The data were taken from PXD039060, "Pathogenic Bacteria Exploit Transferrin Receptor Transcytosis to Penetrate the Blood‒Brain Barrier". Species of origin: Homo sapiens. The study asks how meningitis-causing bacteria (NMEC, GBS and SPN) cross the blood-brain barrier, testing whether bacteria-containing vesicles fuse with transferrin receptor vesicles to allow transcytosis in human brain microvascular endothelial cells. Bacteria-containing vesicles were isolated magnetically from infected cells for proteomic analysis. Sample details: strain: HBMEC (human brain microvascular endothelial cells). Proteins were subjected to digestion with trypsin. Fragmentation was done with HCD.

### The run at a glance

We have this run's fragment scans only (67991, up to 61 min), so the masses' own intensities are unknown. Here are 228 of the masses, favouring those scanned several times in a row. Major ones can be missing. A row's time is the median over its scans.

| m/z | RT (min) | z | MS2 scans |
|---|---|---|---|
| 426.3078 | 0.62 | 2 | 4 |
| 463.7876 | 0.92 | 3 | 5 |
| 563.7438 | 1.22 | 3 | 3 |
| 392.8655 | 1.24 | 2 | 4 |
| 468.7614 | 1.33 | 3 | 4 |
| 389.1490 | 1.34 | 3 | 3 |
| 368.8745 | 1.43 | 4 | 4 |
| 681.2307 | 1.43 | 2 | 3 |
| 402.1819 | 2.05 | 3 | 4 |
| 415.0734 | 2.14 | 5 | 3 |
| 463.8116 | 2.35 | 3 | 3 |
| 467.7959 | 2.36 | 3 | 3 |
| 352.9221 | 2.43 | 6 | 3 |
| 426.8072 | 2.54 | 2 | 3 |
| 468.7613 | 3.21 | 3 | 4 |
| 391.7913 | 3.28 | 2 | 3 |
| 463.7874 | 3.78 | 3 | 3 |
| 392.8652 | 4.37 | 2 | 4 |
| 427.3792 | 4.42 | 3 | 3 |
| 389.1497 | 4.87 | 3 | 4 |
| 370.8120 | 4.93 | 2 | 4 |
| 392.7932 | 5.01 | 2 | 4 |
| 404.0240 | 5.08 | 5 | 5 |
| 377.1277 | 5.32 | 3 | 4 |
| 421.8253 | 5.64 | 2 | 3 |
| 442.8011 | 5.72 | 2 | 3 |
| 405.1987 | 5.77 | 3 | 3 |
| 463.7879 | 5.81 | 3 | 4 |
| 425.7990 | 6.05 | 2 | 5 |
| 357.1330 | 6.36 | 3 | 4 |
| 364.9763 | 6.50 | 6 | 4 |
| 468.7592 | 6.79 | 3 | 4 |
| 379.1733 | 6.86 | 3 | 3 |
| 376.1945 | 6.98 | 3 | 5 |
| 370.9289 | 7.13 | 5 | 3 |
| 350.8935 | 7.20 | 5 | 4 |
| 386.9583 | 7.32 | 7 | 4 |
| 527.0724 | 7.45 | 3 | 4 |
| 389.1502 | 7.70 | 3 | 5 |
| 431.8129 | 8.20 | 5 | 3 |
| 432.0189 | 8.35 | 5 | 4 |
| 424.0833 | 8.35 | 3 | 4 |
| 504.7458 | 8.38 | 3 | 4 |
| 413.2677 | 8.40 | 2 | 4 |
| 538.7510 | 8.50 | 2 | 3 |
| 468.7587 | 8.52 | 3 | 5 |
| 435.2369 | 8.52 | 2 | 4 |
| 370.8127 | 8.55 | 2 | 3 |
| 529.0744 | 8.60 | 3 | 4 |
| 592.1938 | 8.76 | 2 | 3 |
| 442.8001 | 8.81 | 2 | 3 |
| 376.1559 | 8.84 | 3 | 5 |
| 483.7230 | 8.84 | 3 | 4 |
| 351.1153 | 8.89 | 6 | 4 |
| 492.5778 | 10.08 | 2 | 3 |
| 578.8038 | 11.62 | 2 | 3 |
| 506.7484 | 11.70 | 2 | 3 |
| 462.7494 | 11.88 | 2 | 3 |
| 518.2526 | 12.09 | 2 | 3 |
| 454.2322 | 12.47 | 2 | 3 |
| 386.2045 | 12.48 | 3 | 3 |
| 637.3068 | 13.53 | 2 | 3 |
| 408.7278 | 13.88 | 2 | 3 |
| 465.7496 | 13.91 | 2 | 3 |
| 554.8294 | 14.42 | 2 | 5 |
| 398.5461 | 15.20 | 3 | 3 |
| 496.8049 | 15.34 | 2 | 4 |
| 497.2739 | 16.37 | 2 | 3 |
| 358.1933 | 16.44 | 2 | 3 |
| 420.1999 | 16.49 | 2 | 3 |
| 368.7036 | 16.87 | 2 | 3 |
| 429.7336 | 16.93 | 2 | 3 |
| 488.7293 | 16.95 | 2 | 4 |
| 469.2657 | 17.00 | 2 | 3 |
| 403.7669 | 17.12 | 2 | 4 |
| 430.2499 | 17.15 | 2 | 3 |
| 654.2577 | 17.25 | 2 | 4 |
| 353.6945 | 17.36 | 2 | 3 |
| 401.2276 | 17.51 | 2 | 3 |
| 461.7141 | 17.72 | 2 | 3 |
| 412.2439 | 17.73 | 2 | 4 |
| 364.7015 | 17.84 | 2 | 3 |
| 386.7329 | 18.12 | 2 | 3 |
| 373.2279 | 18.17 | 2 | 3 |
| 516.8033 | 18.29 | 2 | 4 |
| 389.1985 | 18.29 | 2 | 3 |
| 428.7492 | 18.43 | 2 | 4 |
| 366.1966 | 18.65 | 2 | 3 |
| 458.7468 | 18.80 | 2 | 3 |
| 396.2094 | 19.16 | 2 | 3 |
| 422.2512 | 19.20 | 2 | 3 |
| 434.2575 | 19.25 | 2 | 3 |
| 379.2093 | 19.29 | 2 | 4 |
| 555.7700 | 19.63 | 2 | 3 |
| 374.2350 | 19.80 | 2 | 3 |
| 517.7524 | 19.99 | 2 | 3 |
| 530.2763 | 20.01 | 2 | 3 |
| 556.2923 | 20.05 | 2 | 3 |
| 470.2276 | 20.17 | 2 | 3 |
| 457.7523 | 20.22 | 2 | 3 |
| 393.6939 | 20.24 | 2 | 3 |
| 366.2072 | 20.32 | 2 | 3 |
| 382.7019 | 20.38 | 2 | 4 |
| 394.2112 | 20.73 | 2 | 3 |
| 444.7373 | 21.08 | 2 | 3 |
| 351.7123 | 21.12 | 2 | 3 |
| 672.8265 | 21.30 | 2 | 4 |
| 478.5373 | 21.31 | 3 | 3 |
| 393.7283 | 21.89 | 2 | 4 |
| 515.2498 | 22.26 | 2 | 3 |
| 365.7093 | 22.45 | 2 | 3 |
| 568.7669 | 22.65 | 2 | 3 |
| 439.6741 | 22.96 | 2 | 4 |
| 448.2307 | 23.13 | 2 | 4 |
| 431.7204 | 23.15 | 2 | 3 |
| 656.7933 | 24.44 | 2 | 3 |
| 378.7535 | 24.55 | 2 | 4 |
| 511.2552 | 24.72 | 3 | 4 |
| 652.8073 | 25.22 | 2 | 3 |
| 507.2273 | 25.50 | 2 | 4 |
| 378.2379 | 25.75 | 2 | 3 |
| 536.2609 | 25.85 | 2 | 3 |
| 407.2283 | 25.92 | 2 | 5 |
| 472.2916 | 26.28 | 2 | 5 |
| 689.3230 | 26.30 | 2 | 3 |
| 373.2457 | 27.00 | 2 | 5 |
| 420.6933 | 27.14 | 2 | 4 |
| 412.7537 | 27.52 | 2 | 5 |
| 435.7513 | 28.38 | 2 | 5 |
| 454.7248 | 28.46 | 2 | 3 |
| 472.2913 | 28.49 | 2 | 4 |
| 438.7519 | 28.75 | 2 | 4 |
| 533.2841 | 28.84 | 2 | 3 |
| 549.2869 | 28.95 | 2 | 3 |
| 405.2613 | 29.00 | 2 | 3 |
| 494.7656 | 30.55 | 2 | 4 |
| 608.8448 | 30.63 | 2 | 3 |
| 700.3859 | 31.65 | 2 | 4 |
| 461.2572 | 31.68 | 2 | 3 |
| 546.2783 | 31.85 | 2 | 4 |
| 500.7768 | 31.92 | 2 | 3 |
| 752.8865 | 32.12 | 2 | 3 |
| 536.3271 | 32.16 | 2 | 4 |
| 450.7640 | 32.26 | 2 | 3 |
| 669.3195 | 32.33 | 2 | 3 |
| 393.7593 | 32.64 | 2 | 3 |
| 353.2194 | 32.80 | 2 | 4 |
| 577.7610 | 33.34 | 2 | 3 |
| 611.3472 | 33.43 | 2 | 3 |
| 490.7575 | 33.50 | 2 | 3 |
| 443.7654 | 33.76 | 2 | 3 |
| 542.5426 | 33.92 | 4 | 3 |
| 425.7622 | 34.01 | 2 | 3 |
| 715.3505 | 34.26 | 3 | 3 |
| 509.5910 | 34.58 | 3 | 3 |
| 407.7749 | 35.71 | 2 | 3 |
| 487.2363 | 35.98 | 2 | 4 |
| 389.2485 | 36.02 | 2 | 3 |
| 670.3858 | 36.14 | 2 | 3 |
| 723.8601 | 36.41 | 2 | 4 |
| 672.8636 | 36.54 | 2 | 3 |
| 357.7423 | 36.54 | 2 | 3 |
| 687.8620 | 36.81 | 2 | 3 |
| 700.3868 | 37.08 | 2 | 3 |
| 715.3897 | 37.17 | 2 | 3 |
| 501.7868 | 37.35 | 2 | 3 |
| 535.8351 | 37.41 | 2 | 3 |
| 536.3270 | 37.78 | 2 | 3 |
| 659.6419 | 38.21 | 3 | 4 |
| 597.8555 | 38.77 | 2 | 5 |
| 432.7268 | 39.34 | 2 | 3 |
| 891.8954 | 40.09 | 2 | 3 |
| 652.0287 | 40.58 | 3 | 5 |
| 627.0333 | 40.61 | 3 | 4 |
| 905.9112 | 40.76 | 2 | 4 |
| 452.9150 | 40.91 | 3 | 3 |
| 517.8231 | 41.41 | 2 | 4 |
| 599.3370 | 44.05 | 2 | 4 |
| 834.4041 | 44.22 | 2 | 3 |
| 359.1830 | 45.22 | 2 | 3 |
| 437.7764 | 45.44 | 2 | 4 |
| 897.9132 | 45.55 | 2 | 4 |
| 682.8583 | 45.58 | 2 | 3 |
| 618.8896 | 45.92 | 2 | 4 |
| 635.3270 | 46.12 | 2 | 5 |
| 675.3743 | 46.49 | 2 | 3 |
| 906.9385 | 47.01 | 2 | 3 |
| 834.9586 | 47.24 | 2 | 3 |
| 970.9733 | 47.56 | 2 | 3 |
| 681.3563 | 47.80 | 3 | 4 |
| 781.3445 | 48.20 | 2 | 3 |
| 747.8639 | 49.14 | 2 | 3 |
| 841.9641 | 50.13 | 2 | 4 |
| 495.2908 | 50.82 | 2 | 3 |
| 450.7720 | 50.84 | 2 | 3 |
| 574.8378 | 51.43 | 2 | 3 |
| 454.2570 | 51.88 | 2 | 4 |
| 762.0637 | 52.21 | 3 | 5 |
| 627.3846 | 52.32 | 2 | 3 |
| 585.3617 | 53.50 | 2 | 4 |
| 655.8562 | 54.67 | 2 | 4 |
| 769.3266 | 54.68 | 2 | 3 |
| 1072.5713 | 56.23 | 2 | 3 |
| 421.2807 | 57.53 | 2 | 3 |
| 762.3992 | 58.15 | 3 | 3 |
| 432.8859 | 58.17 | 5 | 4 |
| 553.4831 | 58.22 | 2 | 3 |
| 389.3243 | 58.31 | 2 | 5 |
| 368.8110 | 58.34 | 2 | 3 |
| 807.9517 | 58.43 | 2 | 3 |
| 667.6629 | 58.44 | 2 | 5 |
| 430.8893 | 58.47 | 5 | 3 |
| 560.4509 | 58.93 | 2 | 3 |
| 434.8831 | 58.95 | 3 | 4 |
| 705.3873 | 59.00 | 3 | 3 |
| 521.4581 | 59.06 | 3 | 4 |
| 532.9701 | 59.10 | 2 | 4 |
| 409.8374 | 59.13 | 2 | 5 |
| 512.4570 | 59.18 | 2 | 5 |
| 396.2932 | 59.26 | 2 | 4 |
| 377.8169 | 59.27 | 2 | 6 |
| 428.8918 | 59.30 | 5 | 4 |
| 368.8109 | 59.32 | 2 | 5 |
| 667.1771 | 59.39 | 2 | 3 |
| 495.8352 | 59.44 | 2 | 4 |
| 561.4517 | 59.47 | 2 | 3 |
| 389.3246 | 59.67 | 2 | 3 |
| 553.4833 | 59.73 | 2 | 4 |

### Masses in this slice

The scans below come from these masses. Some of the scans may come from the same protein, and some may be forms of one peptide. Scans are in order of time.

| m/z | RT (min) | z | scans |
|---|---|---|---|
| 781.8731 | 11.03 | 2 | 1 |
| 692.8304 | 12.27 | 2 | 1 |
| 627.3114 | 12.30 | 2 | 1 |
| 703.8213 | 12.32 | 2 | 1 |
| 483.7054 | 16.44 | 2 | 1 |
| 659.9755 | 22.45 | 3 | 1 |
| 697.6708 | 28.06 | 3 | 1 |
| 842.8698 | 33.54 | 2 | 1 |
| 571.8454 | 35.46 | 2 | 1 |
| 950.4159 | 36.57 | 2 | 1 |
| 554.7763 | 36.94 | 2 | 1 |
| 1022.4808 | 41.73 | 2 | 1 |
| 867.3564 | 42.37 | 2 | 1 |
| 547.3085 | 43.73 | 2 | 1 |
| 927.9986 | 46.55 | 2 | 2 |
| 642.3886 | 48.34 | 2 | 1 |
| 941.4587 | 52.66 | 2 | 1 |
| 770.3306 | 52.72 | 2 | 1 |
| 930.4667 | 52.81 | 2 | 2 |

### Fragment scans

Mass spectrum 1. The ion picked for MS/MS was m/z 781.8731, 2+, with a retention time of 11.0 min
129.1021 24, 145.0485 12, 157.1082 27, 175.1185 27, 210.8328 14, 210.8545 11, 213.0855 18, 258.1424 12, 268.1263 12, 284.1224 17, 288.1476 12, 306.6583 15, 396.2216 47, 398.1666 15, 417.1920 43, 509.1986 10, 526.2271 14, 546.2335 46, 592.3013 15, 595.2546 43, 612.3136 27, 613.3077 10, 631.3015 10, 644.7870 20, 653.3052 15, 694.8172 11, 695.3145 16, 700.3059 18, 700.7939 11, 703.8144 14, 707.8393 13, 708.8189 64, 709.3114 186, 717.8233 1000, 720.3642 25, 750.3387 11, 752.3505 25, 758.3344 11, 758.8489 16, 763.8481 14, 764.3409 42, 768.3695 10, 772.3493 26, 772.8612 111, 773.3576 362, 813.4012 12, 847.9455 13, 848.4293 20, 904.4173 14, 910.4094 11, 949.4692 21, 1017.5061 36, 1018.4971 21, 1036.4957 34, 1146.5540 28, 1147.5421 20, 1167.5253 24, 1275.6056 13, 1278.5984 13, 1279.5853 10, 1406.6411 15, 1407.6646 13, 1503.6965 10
Identified fragments:
- parent-NH3++, 773.36
- parent-H2O++, 772.86
- b11++, 708.82
- b4, 546.23
- b9++, 595.25
- b3, 417.19
- y8, 1017.51
- y9, 1146.55
- y1-H2O, 129.10
- b10++, 644.79
- b11-NH3++, 700.31
- y11-NH3++, 695.31
- y11, 1406.64
- y7, 904.42
- y11++, 703.81
- y10, 1275.61
- y2-NH3, 258.14
- b2, 288.15
- y11-H2O++, 694.82
- b7, 910.41
- y6-NH3, 750.34
Assignment: RMEELHNQEVQK with a sodium ion in place of a proton (+21.982 Da) (unlocalised) - strong, 90%
Protein: Non-POU domain-containing octamer-binding protein (NONO, Q15233)

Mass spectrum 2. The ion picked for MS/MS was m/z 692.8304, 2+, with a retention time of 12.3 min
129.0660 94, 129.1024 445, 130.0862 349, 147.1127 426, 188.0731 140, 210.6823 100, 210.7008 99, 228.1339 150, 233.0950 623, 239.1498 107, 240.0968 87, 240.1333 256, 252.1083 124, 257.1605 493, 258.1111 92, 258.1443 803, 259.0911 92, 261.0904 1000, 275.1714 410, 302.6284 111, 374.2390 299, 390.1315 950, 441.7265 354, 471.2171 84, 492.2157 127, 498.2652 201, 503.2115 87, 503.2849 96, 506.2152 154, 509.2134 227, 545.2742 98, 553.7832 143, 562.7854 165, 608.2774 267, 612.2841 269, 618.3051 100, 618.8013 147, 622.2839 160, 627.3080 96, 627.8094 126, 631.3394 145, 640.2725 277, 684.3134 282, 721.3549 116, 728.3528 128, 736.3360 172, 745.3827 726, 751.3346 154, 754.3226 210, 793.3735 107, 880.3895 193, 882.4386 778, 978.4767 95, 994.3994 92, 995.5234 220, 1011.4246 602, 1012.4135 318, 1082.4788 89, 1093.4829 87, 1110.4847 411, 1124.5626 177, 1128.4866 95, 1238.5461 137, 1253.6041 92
Identified fragments:
- b2, 261.09
- b3, 390.13
- y2-NH3, 258.14
- y7, 882.44
- y6, 745.38
- a2, 233.10
- b8, 1011.42
- y2-H2O, 257.16
- y1-H2O, 129.10
- y1, 147.11
- b9, 1110.48
- y2, 275.17
- y7++, 441.73
- y1-NH3, 130.09
- y3, 374.24
- parent-NH3++, 684.31
- b5, 640.27
- a5, 612.28
- y8, 995.52
- b6, 754.32
- y8++, 498.27
- y9, 1124.56
- y9++, 562.79
- b8++, 506.22
- int. VQ, 228.13
- y10-NH3++, 618.80
- y5, 631.34
- y9-H2O++, 553.78
- b10, 1238.55
- y6-NH3, 728.35
- y10++ isotope, 627.81
- int. HN, 252.11
- y10-H2O++, 618.31
- y4, 503.28
- y10++, 627.31
- y10, 1253.60
- b8-NH3, 994.40
- int. EE, 259.09
- b4, 503.21
- int. NQEV, 471.22
Assignment: MEELHNQEVQK - very strong, 99%
Protein: Non-POU domain-containing octamer-binding protein (NONO, Q15233)

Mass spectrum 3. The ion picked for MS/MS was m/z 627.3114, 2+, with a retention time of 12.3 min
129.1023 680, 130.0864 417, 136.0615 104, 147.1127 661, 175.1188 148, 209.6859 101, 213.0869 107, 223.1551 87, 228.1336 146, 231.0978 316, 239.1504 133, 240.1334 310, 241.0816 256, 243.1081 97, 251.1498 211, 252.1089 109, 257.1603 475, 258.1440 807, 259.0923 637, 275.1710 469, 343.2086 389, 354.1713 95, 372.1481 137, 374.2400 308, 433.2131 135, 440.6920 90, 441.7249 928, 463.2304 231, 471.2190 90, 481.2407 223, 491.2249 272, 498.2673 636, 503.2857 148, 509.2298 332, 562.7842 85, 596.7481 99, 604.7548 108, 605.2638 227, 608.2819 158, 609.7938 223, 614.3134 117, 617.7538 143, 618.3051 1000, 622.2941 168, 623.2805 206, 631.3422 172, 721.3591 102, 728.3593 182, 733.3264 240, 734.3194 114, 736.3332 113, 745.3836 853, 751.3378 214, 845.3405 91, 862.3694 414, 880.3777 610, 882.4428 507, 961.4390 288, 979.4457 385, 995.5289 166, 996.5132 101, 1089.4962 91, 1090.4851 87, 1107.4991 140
Compared with scan 2, the neutral mass is about 131.04 Da lighter. Shared peaks include that scan's y4, y5, y6, y7, y7++, y8, y8++ and y9++. Shifted by that mass, divided by the ion's charge: that scan's b3 to 259.09 (b2 here), b5 to 509.23 (b4 here), b6 to 623.28 (b5 here), b8 to 880.38 (b7 here), b8++ to 440.69 (b7++ here).
Identified fragments:
- parent-H2O++, 618.31
- y7++, 441.72
- y6, 745.38
- y2-NH3, 258.14
- y1-H2O, 129.10
- y1, 147.11
- b2, 259.09
- y8++, 498.27
- b7, 880.38
- y7, 882.44
- y2-H2O, 257.16
- y2, 275.17
- y1-NH3, 130.09
- b7-H2O, 862.37
- b8, 979.45
- b4, 509.23
- a2, 231.10
- y3, 374.24
- b8-H2O, 961.44
- b4-H2O, 491.22
- b2-H2O, 241.08
- b6-H2O, 733.33
- b5-H2O, 605.26
- a4, 481.24
- b6, 751.34
- int. LH, 251.15
- b5, 623.28
- y6-NH3, 728.36
- y5, 631.34
- y8, 995.53
- y4, 503.29
- int. VQ, 228.13
- b9, 1107.50
- int. NQE, 372.15
- y7-NH3++, 433.21
- y5-NH3, 614.31
- int. HN, 252.11
- int. NQ, 243.11
- b9-H2O, 1089.50
- int. NQEV, 471.22
- b7++, 440.69
- int. LH-CO, 223.16
- b9-NH3, 1090.49
- y9++, 562.78
Assignment: EELHNQEVQK - very strong, 99%
Protein: Non-POU domain-containing octamer-binding protein (NONO, Q15233)

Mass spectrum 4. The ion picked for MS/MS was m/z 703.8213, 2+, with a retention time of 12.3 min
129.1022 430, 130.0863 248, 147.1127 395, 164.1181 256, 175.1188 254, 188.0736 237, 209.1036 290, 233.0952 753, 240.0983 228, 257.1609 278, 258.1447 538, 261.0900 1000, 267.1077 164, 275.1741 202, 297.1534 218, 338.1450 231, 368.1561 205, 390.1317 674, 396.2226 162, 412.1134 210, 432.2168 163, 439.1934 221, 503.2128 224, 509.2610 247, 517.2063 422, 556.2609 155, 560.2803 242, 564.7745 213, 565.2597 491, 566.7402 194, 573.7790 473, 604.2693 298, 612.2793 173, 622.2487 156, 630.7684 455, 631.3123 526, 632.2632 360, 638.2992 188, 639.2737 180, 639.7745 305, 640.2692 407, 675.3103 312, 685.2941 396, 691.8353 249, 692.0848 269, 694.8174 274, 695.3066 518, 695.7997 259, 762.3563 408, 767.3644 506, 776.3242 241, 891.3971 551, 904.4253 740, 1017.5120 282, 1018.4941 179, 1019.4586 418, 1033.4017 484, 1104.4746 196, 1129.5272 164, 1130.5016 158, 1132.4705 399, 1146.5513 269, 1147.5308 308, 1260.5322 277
Compared with scan 2, the neutral mass is about 21.98 Da heavier. The peaks in common include scan 2's b2, b3, b4, b5, y1 and y2. Moved by the same mass, divided by the ion's charge: scan 2's b8 to 1033.40, b8++ to 517.21, b9 to 1132.47, b10 to 1260.53, y6 to 767.36.
Identified fragments:
- b2, 261.09
- a2, 233.10
- y7, 904.43
- b3, 390.13
- y2-NH3, 258.14
- parent-NH3++, 695.31
- y6, 767.36
- y9-NH3++, 565.26
- b8, 1033.40
- y9++, 573.78
- b10++, 630.77
- y1-H2O, 129.10
- b8++, 517.21
- b5, 640.27
- b9, 1132.47
- y1, 147.11
- y8, 1017.51
- y2-H2O, 257.16
- b10, 1260.53
- parent-H2O++, 694.82
- y9, 1146.55
- y1-NH3, 130.09
- y8++, 509.26
- b4, 503.21
- y9-H2O++, 564.77
- y2, 275.17
- a9, 1104.47
- b9++, 566.74
- y10++, 638.30
- a5, 612.28
- y9-NH3, 1129.53
- b10-NH3++, 622.25
Assignment: MEELHNQEVQK with a sodium ion in place of a proton (+21.982 Da) (unlocalised) - strong, 90%
Protein: Non-POU domain-containing octamer-binding protein (NONO, Q15233)

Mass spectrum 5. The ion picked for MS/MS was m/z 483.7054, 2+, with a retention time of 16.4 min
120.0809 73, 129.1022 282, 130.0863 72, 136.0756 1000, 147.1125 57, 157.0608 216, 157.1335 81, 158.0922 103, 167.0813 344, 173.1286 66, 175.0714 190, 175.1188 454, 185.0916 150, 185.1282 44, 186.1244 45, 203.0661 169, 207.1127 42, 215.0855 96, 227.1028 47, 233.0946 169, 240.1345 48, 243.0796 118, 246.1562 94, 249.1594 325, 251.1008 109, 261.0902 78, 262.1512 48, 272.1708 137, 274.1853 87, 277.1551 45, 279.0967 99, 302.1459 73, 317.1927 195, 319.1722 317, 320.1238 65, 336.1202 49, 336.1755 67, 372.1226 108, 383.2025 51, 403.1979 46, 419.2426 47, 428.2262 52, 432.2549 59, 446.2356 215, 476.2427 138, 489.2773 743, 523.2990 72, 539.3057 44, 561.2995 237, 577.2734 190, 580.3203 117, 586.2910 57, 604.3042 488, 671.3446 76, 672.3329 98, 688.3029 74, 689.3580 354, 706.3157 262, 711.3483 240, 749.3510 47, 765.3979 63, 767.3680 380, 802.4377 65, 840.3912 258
Identified fragments:
- y1, 175.12
- y6, 706.32
- y4, 446.24
- y3, 317.19
- y5, 577.27
- a2, 233.09
- b2-H2O, 243.08
- b3-H2O, 372.12
- y1-NH3, 158.09
- y2, 246.16
- b2, 261.09
- y6-H2O, 688.30
- y4-H2O, 428.23
Assignment: EMEMEAAR - very strong, 99%
Protein: Non-POU domain-containing octamer-binding protein (NONO, Q15233)

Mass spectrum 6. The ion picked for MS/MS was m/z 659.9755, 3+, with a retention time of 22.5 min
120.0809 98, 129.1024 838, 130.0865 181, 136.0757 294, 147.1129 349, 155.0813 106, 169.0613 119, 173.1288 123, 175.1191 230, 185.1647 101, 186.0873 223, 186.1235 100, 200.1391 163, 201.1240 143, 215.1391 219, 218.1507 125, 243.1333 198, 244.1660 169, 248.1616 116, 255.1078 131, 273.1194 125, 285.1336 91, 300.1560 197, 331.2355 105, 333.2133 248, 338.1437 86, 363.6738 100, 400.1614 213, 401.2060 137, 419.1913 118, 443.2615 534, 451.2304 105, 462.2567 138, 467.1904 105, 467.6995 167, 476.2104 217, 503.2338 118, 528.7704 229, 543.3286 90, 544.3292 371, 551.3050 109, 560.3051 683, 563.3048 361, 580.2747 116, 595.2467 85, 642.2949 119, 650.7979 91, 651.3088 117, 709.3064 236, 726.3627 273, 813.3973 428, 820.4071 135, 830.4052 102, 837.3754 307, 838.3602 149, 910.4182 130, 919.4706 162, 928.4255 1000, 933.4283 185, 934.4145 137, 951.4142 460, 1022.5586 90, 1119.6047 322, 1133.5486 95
Identified fragments:
- y8, 928.43
- y1-H2O, 129.10
- b8, 951.41
- y7, 813.40
- y5, 563.30
- y1, 147.11
- b7, 837.38
- immonium Y, 136.08
- y6, 726.36
- y3, 333.21
- b6, 709.31
- a2, 215.14
- b8++, 476.21
- b2, 243.13
- y1-NH3, 130.09
- b8-NH3++, 467.70
- y4, 462.26
- y8-H2O, 910.42
- b7++, 419.19
- b5, 580.27
- b4, 451.23
- int. EAHE, 467.19
- int. EAH, 338.14
Assignment: LEAHEEQNVDSYTESVK - very strong, 99%
Protein: Alpha-soluble NSF attachment protein (NAPA, P54920)

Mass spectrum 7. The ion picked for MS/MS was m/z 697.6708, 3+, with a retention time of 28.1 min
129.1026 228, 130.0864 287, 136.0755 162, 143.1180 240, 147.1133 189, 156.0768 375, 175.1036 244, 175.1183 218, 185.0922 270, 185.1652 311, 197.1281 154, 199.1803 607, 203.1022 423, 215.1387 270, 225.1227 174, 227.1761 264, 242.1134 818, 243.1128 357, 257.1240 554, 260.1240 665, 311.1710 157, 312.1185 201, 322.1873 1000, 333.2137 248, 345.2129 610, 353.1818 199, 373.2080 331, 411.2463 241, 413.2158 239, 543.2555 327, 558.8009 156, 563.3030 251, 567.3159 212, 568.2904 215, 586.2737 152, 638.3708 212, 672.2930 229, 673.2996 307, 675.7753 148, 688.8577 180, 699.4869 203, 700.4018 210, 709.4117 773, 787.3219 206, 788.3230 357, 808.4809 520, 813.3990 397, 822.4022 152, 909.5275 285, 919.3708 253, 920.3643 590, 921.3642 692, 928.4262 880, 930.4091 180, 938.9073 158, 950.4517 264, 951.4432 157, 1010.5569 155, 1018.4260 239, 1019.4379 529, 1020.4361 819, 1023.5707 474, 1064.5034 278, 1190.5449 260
Against scan 6, the neutral mass is about 113.09 Da heavier. The peaks in common include that scan's y1, y3, y5, y7 and y8. Shifted by that mass: scan 6's b6 to 822.40 (b7 here), b7 to 950.45 (b8 here), b8 to 1064.50 (b9 here).
Identified fragments:
- y8, 928.43
- a2, 199.18
- y7, 813.40
- y1-NH3, 130.09
- b9, 1064.50
- b2, 227.18
- b8, 950.45
- y5, 563.30
- y3, 333.21
- y1-H2O, 129.10
- y1, 147.11
- immonium Y, 136.08
- b7, 822.40
Assignment: LLEAHEEQNVDSYTESVK - very strong, 99%
Protein: Alpha-soluble NSF attachment protein (NAPA, P54920)

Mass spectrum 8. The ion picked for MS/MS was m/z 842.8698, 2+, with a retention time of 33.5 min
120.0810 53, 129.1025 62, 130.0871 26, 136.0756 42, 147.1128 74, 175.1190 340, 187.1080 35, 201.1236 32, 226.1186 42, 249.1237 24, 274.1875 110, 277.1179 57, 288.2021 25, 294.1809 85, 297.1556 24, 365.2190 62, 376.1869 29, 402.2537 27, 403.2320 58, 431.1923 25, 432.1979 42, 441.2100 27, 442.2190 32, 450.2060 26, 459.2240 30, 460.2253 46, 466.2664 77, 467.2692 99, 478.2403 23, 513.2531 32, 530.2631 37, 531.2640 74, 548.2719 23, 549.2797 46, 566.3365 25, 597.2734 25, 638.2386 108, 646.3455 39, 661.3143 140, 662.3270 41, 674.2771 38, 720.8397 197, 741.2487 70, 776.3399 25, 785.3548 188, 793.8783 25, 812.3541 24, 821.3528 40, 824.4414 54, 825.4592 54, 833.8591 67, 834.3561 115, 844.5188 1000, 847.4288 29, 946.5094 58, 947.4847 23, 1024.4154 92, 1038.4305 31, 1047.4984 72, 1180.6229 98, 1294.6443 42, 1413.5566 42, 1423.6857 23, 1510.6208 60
Identified fragments:
- y1, 175.12
- y14++, 785.35
- y5, 661.31
- parent-NH3++, 834.36
- b6, 638.24
- b10, 1024.42
- y9, 1047.50
- parent-H2O++, 833.86
- b14, 1510.62
- y3, 403.23
- a2, 187.11
- y6, 776.34
Assignment: DVQGTDASLDEELDR with a sodium ion in place of a proton (+21.982 Da) (unlocalised) - weak, 40%
Protein: Stomatin-like protein 2, mitochondrial (STOML2, Q9UJZ1), if the peptide is right

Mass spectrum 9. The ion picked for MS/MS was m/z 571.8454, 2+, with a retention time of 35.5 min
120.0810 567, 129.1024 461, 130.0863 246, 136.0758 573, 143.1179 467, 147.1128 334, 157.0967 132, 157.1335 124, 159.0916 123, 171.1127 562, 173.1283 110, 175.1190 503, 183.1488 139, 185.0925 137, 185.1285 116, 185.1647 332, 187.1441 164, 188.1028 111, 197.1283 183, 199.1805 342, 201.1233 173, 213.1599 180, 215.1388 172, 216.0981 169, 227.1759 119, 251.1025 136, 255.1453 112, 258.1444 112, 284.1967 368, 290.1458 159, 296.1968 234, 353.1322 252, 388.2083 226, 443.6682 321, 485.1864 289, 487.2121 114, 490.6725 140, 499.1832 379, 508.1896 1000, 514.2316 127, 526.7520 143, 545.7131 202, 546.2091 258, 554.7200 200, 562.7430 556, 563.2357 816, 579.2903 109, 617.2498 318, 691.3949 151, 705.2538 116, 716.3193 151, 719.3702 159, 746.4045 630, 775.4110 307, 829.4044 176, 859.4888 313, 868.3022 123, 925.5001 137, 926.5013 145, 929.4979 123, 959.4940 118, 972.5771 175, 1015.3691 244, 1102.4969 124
Identified fragments:
- y7, 746.40
- b2, 171.11
- a2, 143.12
- y1-H2O, 129.10
- b3, 284.20
- y1, 147.11
- y8, 859.49
- y1-NH3, 130.09
- y9, 972.58
Assignment: AVLISEAQAIK - moderate, 75%
Protein: Cytoplasmic dynein 1 heavy chain 1 (DYNC1H1, Q14204), if the peptide is right

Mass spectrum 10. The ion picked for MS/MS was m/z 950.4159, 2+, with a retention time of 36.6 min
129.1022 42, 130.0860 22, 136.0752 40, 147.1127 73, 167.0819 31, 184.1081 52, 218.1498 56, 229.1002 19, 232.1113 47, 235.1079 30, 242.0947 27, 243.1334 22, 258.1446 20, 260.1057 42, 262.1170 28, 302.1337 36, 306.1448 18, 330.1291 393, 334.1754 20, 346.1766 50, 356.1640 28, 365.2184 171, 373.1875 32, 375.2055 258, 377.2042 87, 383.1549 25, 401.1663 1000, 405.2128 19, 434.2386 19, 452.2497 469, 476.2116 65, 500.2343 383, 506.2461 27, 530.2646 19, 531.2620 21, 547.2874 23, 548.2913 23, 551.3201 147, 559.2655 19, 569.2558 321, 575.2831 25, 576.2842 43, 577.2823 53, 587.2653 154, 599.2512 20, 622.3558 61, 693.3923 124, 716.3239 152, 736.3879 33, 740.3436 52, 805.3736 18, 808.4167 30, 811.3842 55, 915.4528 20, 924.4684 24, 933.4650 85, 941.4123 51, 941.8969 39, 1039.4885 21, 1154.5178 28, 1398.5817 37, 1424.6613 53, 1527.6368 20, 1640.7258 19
Identified fragments:
- y10-NH3++, 569.26
- y3, 377.20
- y1, 147.11
- y7, 811.38
- y5, 577.28
- y6, 740.34
- parent-H2O++, 941.41
- a2, 232.11
- y1-H2O, 129.10
- b2, 260.11
- immonium Y, 136.08
- parent-NH3++, 941.90
- y12, 1398.58
- int. AET, 302.13
- b3, 373.19
- b3-NH3, 356.16
- y10, 1154.52
- y4, 506.25
- b2-H2O, 242.09
- y8, 924.47
- y1-NH3, 130.09
- y9, 1039.49
- y2-H2O, 258.14
- b5-H2O, 599.25
- y13, 1527.64
- y5-H2O, 559.27
- y14, 1640.73
- int. AYA, 306.14
Assignment: QMLEDEDDLAYAETEK - very strong, 99%
Protein: Cytoplasmic dynein 1 heavy chain 1 (DYNC1H1, Q14204)

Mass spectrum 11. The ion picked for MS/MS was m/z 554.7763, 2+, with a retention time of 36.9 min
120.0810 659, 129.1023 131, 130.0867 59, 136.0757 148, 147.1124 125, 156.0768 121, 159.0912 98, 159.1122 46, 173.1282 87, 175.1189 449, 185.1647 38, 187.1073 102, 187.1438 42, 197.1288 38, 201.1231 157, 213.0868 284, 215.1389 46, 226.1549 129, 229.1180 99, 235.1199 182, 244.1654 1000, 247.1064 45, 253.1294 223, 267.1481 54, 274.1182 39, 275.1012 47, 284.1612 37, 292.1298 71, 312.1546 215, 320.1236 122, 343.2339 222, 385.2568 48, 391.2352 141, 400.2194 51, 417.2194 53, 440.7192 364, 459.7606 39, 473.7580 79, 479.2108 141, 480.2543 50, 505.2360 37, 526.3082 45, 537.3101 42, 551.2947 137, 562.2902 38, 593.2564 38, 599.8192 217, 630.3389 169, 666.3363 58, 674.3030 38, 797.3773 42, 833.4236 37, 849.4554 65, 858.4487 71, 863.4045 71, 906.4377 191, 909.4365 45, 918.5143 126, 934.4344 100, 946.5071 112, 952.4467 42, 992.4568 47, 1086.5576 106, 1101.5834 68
Identified fragments:
- y1, 175.12
- a8, 906.44
- y5, 630.34
- b4, 479.21
- b8, 934.43
- y7, 858.45
- y3, 385.26
- y8-NH3, 992.46
- b5, 593.26
- y8++, 505.24
Assignment: VELDNMPLR and a sodium ion in place of a proton (+21.982 Da), position not fixed by the fragments - weak, 40%
Protein: Non-POU domain-containing octamer-binding protein (NONO, Q15233), if the peptide is right

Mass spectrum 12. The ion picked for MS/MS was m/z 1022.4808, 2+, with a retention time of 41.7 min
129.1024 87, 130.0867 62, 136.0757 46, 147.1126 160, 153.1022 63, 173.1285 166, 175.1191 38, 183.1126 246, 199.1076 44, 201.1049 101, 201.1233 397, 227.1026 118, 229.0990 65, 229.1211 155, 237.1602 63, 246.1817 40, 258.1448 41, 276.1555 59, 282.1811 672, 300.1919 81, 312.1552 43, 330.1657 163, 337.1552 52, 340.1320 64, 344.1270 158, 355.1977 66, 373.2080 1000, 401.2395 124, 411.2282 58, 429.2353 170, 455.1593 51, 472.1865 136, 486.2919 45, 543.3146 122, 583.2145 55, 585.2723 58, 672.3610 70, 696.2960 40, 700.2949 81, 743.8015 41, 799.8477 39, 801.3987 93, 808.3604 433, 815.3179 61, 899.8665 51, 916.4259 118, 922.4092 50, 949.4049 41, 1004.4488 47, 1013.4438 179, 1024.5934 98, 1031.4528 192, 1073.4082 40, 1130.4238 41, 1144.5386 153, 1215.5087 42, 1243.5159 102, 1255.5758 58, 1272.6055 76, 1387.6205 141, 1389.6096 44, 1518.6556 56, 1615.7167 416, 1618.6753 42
Identified fragments:
- y3, 373.21
- b3-H2O, 282.18
- y14++, 808.36
- y14, 1615.72
- b2, 201.12
- b2-H2O, 183.11
- y9, 1031.45
- y9-H2O, 1013.44
- b4, 429.24
- a2, 173.13
- int. TVE, 330.17
- y1, 147.11
- int. PMD, 344.13
- y10, 1144.54
- y12, 1387.62
- int. PMDQ, 472.19
- a4, 401.24
- y5, 543.31
- int. EP, 227.10
- y8, 916.43
- int. PM-CO, 201.10
- y7, 801.40
- y1-H2O, 129.10
- b3, 300.19
- int. PMDQLD, 700.29
- y11, 1272.61
- y6, 672.36
- y3-H2O, 355.20
- int. PM, 229.10
- y1-NH3, 130.09
- y2, 276.16
- y11-NH3, 1255.58
- int. PMDQL, 585.27
- b4-H2O, 411.23
- y13, 1518.66
- y16++, 922.41
- y4, 486.29
- int. EP-CO, 199.11
- int. TVE-H2O, 312.16
- y2-H2O, 258.14
- y14-NH3++, 799.85
Assignment: VTVEPMDQLDDEEGLPEK - very strong, 99%
Protein: Non-POU domain-containing octamer-binding protein (NONO, Q15233)

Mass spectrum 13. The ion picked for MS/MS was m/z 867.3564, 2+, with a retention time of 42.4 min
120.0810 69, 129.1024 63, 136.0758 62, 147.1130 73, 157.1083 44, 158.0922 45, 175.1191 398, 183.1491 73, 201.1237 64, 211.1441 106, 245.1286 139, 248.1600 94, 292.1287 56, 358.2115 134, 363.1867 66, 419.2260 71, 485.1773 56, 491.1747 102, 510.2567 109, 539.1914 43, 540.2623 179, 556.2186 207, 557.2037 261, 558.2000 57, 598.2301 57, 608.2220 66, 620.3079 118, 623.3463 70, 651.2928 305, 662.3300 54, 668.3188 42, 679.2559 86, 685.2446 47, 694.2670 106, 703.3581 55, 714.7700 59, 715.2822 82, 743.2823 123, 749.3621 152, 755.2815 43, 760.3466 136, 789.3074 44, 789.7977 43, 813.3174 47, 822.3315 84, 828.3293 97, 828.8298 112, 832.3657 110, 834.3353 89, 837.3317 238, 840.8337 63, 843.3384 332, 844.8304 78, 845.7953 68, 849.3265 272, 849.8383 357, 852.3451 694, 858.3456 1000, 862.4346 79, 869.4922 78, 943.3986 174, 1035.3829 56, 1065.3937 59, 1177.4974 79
Identified fragments:
- parent-H2O++, 858.35
- y1, 175.12
- y5-H2O, 651.29
- y4, 540.26
- y6, 832.37
- y11++, 694.27
- y7-H2O++, 491.17
- immonium F, 120.08
- y9-H2O++, 608.22
- immonium Y, 136.08
- b9, 1065.39
- int. GSF, 292.13
- y1-NH3, 158.09
- y1-H2O, 157.11
Assignment: FAQPGSFEYEYAMR plus a potassium ion in place of a proton (+37.956 Da), site not determined - weak, 40%
Protein: Non-POU domain-containing octamer-binding protein (NONO, Q15233), if the peptide is right

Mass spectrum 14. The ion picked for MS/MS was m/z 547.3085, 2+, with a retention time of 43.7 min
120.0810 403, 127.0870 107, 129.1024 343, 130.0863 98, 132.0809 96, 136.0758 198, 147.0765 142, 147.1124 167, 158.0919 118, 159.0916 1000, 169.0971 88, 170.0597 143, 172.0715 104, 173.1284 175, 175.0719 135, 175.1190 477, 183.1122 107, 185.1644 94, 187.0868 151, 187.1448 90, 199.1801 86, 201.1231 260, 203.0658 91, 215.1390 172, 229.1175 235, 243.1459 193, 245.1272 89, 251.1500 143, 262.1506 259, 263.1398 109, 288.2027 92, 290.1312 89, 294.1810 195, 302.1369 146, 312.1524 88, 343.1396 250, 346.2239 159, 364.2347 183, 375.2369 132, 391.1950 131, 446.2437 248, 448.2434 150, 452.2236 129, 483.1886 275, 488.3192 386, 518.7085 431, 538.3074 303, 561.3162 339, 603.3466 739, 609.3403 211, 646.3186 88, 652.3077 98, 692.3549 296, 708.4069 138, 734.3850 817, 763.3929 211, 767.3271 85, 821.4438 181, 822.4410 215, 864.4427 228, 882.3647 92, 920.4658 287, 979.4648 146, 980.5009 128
Identified fragments:
- immonium F, 120.08
- y1-H2O, 129.10
- y4, 538.31
- b2, 201.12
- y5, 609.34
- y2, 294.18
- a2, 173.13
- y1, 147.11
- y6, 708.41
- b2-H2O, 183.11
- y1-NH3, 130.09
Assignment: ISNAVAPFFK - strong, 95%
Protein: Cytoplasmic dynein 1 heavy chain 1 (DYNC1H1, Q14204)

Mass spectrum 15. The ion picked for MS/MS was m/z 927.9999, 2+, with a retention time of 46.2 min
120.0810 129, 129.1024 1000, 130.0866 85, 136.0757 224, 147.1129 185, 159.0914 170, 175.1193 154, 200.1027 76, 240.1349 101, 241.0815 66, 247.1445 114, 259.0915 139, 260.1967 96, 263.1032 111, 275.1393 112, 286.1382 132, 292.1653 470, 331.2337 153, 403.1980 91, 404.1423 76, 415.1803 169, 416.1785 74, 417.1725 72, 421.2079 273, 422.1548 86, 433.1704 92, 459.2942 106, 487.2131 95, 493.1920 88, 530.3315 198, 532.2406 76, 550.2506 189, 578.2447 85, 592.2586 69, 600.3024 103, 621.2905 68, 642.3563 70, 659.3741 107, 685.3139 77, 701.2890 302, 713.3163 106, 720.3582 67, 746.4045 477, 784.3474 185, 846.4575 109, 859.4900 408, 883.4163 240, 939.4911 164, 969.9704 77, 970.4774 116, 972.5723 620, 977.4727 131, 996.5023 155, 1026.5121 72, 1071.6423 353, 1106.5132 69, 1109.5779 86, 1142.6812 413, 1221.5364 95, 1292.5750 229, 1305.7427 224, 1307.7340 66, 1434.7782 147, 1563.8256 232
Identified fragments:
- y1-H2O, 129.10
- y9, 972.57
- y7, 746.40
- b2, 292.17
- y11, 1142.68
- y8, 859.49
- y10, 1071.64
- b3, 421.21
- b7, 883.42
- y14, 1563.83
- immonium Y, 136.08
- y12, 1305.74
- y5, 530.33
- b4, 550.25
- b6, 784.35
- y1, 147.11
- b8, 996.50
- y3, 331.23
- y13, 1434.78
- int. EE, 259.09
- b2-NH3, 275.14
- y15++, 846.46
- y6, 659.37
- y4, 459.29
- b5, 713.32
- y2, 260.20
- b3-H2O, 403.20
- int. EEYA, 493.19
- b9, 1109.58
- int. EEY, 422.15
- y1-NH3, 130.09
- a5, 685.31
- int. AQ, 200.10
- int. EEY-H2O, 404.14
- b4-H2O, 532.24
- int. SEAQ, 416.18
- int. EE-H2O, 241.08
Assignment: YKEEYAVLISEAQAIK - very strong, 99%
Protein: Cytoplasmic dynein 1 heavy chain 1 (DYNC1H1, Q14204)

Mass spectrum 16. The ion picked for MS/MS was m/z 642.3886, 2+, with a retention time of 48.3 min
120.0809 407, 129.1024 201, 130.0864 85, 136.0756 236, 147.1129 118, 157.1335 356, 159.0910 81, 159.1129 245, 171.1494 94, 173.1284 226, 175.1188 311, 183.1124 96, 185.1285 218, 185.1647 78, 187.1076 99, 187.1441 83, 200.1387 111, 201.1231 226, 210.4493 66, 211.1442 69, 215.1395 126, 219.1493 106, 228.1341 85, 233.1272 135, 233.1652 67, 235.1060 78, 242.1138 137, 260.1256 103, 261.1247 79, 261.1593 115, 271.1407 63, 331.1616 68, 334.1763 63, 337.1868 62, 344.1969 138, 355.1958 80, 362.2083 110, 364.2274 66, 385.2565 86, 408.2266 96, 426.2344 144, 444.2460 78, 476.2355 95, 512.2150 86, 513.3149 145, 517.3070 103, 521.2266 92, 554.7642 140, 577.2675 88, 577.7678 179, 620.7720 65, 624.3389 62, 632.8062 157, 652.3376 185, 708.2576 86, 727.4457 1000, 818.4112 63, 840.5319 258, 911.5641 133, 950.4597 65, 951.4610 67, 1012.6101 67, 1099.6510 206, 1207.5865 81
Identified fragments:
- y6, 727.45
- a2, 157.13
- y1, 175.12
- y7, 840.53
- b2, 185.13
- y10, 1099.65
- b5-H2O, 426.23
- int. STA-H2O, 242.11
- y8, 911.56
- int. STA, 260.13
- y4, 517.31
- b4-H2O, 355.20
- b5, 444.25
- y9, 1012.61
- y6++, 364.23
Assignment: AISTALPLTQLR - very strong, 99%
Protein: Cytoplasmic dynein 1 heavy chain 1 (DYNC1H1, Q14204)

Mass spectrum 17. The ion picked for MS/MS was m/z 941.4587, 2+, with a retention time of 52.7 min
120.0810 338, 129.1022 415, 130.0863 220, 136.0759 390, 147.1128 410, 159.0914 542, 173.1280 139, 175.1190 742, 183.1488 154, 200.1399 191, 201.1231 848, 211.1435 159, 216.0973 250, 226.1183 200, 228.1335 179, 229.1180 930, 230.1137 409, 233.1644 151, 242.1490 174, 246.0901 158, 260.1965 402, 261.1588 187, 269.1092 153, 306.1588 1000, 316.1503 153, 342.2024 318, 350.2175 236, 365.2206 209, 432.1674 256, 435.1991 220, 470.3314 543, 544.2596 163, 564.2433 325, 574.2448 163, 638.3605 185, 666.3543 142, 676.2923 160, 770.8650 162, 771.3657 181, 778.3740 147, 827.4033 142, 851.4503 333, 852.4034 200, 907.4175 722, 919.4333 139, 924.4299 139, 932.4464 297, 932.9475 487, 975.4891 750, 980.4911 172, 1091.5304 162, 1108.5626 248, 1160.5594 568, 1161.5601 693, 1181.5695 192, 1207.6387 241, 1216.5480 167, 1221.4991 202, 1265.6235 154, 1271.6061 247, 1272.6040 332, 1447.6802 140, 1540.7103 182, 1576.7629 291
Identified fragments: nothing assigned
Assignment: unknown

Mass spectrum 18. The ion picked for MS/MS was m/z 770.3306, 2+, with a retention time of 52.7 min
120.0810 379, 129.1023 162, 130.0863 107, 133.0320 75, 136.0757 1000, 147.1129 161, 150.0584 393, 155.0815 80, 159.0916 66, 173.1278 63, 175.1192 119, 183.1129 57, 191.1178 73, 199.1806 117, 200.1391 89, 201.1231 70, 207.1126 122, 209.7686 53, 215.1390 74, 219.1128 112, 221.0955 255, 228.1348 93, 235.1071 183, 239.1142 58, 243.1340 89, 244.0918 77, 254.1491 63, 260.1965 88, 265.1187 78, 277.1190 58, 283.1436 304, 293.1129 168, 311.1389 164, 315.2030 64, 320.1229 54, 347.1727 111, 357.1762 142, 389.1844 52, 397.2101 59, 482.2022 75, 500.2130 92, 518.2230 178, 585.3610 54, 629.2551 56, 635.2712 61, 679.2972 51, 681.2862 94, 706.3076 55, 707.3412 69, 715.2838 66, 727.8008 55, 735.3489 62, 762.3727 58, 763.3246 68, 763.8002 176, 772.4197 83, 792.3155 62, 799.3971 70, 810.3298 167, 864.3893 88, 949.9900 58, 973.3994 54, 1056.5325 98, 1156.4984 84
Identified fragments:
- immonium Y, 136.08
- y1, 150.06
- immonium F, 120.08
- y2, 221.10
- int. PGSFE, 518.22
- b2, 219.11
- b3, 347.17
- int. PGSFEY, 681.29
- b8, 864.39
- b10, 1156.50
- a2, 191.12
- b7, 735.35
- int. PGSF, 389.18
Assignment: FAQPGSFEYEYAM - very strong, 99%
Protein: Non-POU domain-containing octamer-binding protein (NONO, Q15233)

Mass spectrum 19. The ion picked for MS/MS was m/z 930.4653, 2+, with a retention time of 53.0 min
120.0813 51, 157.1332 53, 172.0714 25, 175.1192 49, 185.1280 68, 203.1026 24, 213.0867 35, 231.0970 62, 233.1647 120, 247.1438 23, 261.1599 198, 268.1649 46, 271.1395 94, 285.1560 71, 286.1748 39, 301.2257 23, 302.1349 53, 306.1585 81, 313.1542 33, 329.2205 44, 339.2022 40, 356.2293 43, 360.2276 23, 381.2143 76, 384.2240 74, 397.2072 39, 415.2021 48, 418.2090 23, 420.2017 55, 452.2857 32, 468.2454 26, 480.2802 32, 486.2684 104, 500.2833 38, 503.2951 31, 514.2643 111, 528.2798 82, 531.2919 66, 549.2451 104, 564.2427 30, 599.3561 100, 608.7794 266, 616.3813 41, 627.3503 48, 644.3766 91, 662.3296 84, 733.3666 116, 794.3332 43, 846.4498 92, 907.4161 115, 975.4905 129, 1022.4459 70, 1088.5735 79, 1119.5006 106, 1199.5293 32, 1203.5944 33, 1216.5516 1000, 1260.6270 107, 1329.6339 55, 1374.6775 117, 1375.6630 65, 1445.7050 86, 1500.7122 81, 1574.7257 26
Identified fragments:
- y10, 1216.55
- y10++, 608.78
- b2, 261.16
- a2, 233.16
- y7, 907.42
- b5-NH3, 514.26
- y9, 1119.50
- int. VGN, 271.14
- b6, 644.38
- y2, 306.16
- y13, 1500.71
- int. VGNL, 384.22
- int. GNL, 285.16
- y8, 1022.45
- b5, 531.29
- int. TE, 231.10
- y11, 1329.63
- immonium F, 120.08
- y1, 175.12
- b6-NH3, 627.35
- y6, 794.33
- a6, 616.38
- int. PD, 213.09
- y10-NH3, 1199.53
- a5, 503.30
- y4, 564.24
- int. GN, 172.07
- int. TE-CO, 203.10
- int. FVGN, 418.21
- b3, 360.23
- int. FV, 247.14
Assignment: LFVGNLPPDITEEEMR - very strong, 99%
Protein: Non-POU domain-containing octamer-binding protein (NONO, Q15233)

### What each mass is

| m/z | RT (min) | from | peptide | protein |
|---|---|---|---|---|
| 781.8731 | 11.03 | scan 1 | RMEELHNQEVQK with a sodium ion in place of a proton (+21.982 Da); the site is not settled | NONO |
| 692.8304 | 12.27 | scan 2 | MEELHNQEVQK | NONO |
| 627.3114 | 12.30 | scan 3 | EELHNQEVQK | NONO |
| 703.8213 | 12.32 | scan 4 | MEELHNQEVQK with a sodium ion in place of a proton (+21.982 Da) (unlocalised) | NONO |
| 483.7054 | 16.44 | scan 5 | EMEMEAAR | NONO |
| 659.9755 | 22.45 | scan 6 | LEAHEEQNVDSYTESVK | NAPA |
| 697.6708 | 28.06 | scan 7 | LLEAHEEQNVDSYTESVK | NAPA |
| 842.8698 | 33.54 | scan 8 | DVQGTDASLDEELDR, carrying a sodium ion in place of a proton (+21.982 Da) at an undetermined site (only a guess) | STOML2, if the peptide is right |
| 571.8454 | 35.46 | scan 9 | AVLISEAQAIK (uncertain) | DYNC1H1, if the peptide is right |
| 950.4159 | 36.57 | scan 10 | QMLEDEDDLAYAETEK | DYNC1H1 |
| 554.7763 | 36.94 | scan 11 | VELDNMPLR with a sodium ion in place of a proton (+21.982 Da) (unlocalised) (only a guess) | NONO, if the peptide is right |
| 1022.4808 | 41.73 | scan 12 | VTVEPMDQLDDEEGLPEK | NONO |
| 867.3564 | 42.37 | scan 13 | FAQPGSFEYEYAMR with a potassium ion in place of a proton (+37.956 Da); the site is not settled (only a guess) | NONO, if the peptide is right |
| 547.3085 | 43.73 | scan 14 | ISNAVAPFFK | DYNC1H1 |
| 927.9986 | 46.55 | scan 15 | YKEEYAVLISEAQAIK | DYNC1H1 |
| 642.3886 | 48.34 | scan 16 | AISTALPLTQLR | DYNC1H1 |
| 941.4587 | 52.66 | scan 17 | not assigned | - |
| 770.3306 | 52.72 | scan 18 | FAQPGSFEYEYAM | NONO |
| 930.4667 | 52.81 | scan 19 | LFVGNLPPDITEEEMR | NONO |

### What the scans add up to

- Scans 1, 2, 3, 4, 5, 12, 18 and 19: 7 peptides of Non-POU domain-containing octamer-binding protein (NONO, Q15233). These scans cover residues 76-91, 222-239, 257-269, 297-304 and 325-336 of its 471 residues. Scans 11 and 13 may belong here too.
- Scans 6 and 7: 2 peptides of Alpha-soluble NSF attachment protein (NAPA, P54920). These scans cover residues 247-264 of its 295 residues.
- Scans 10, 14, 15 and 16: 4 peptides of Cytoplasmic dynein 1 heavy chain 1 (DYNC1H1, Q14204). These scans cover residues 153-162, 3447-3462, 4347-4362 and 4580-4591 of its 4646 residues. Scan 9 may belong here too.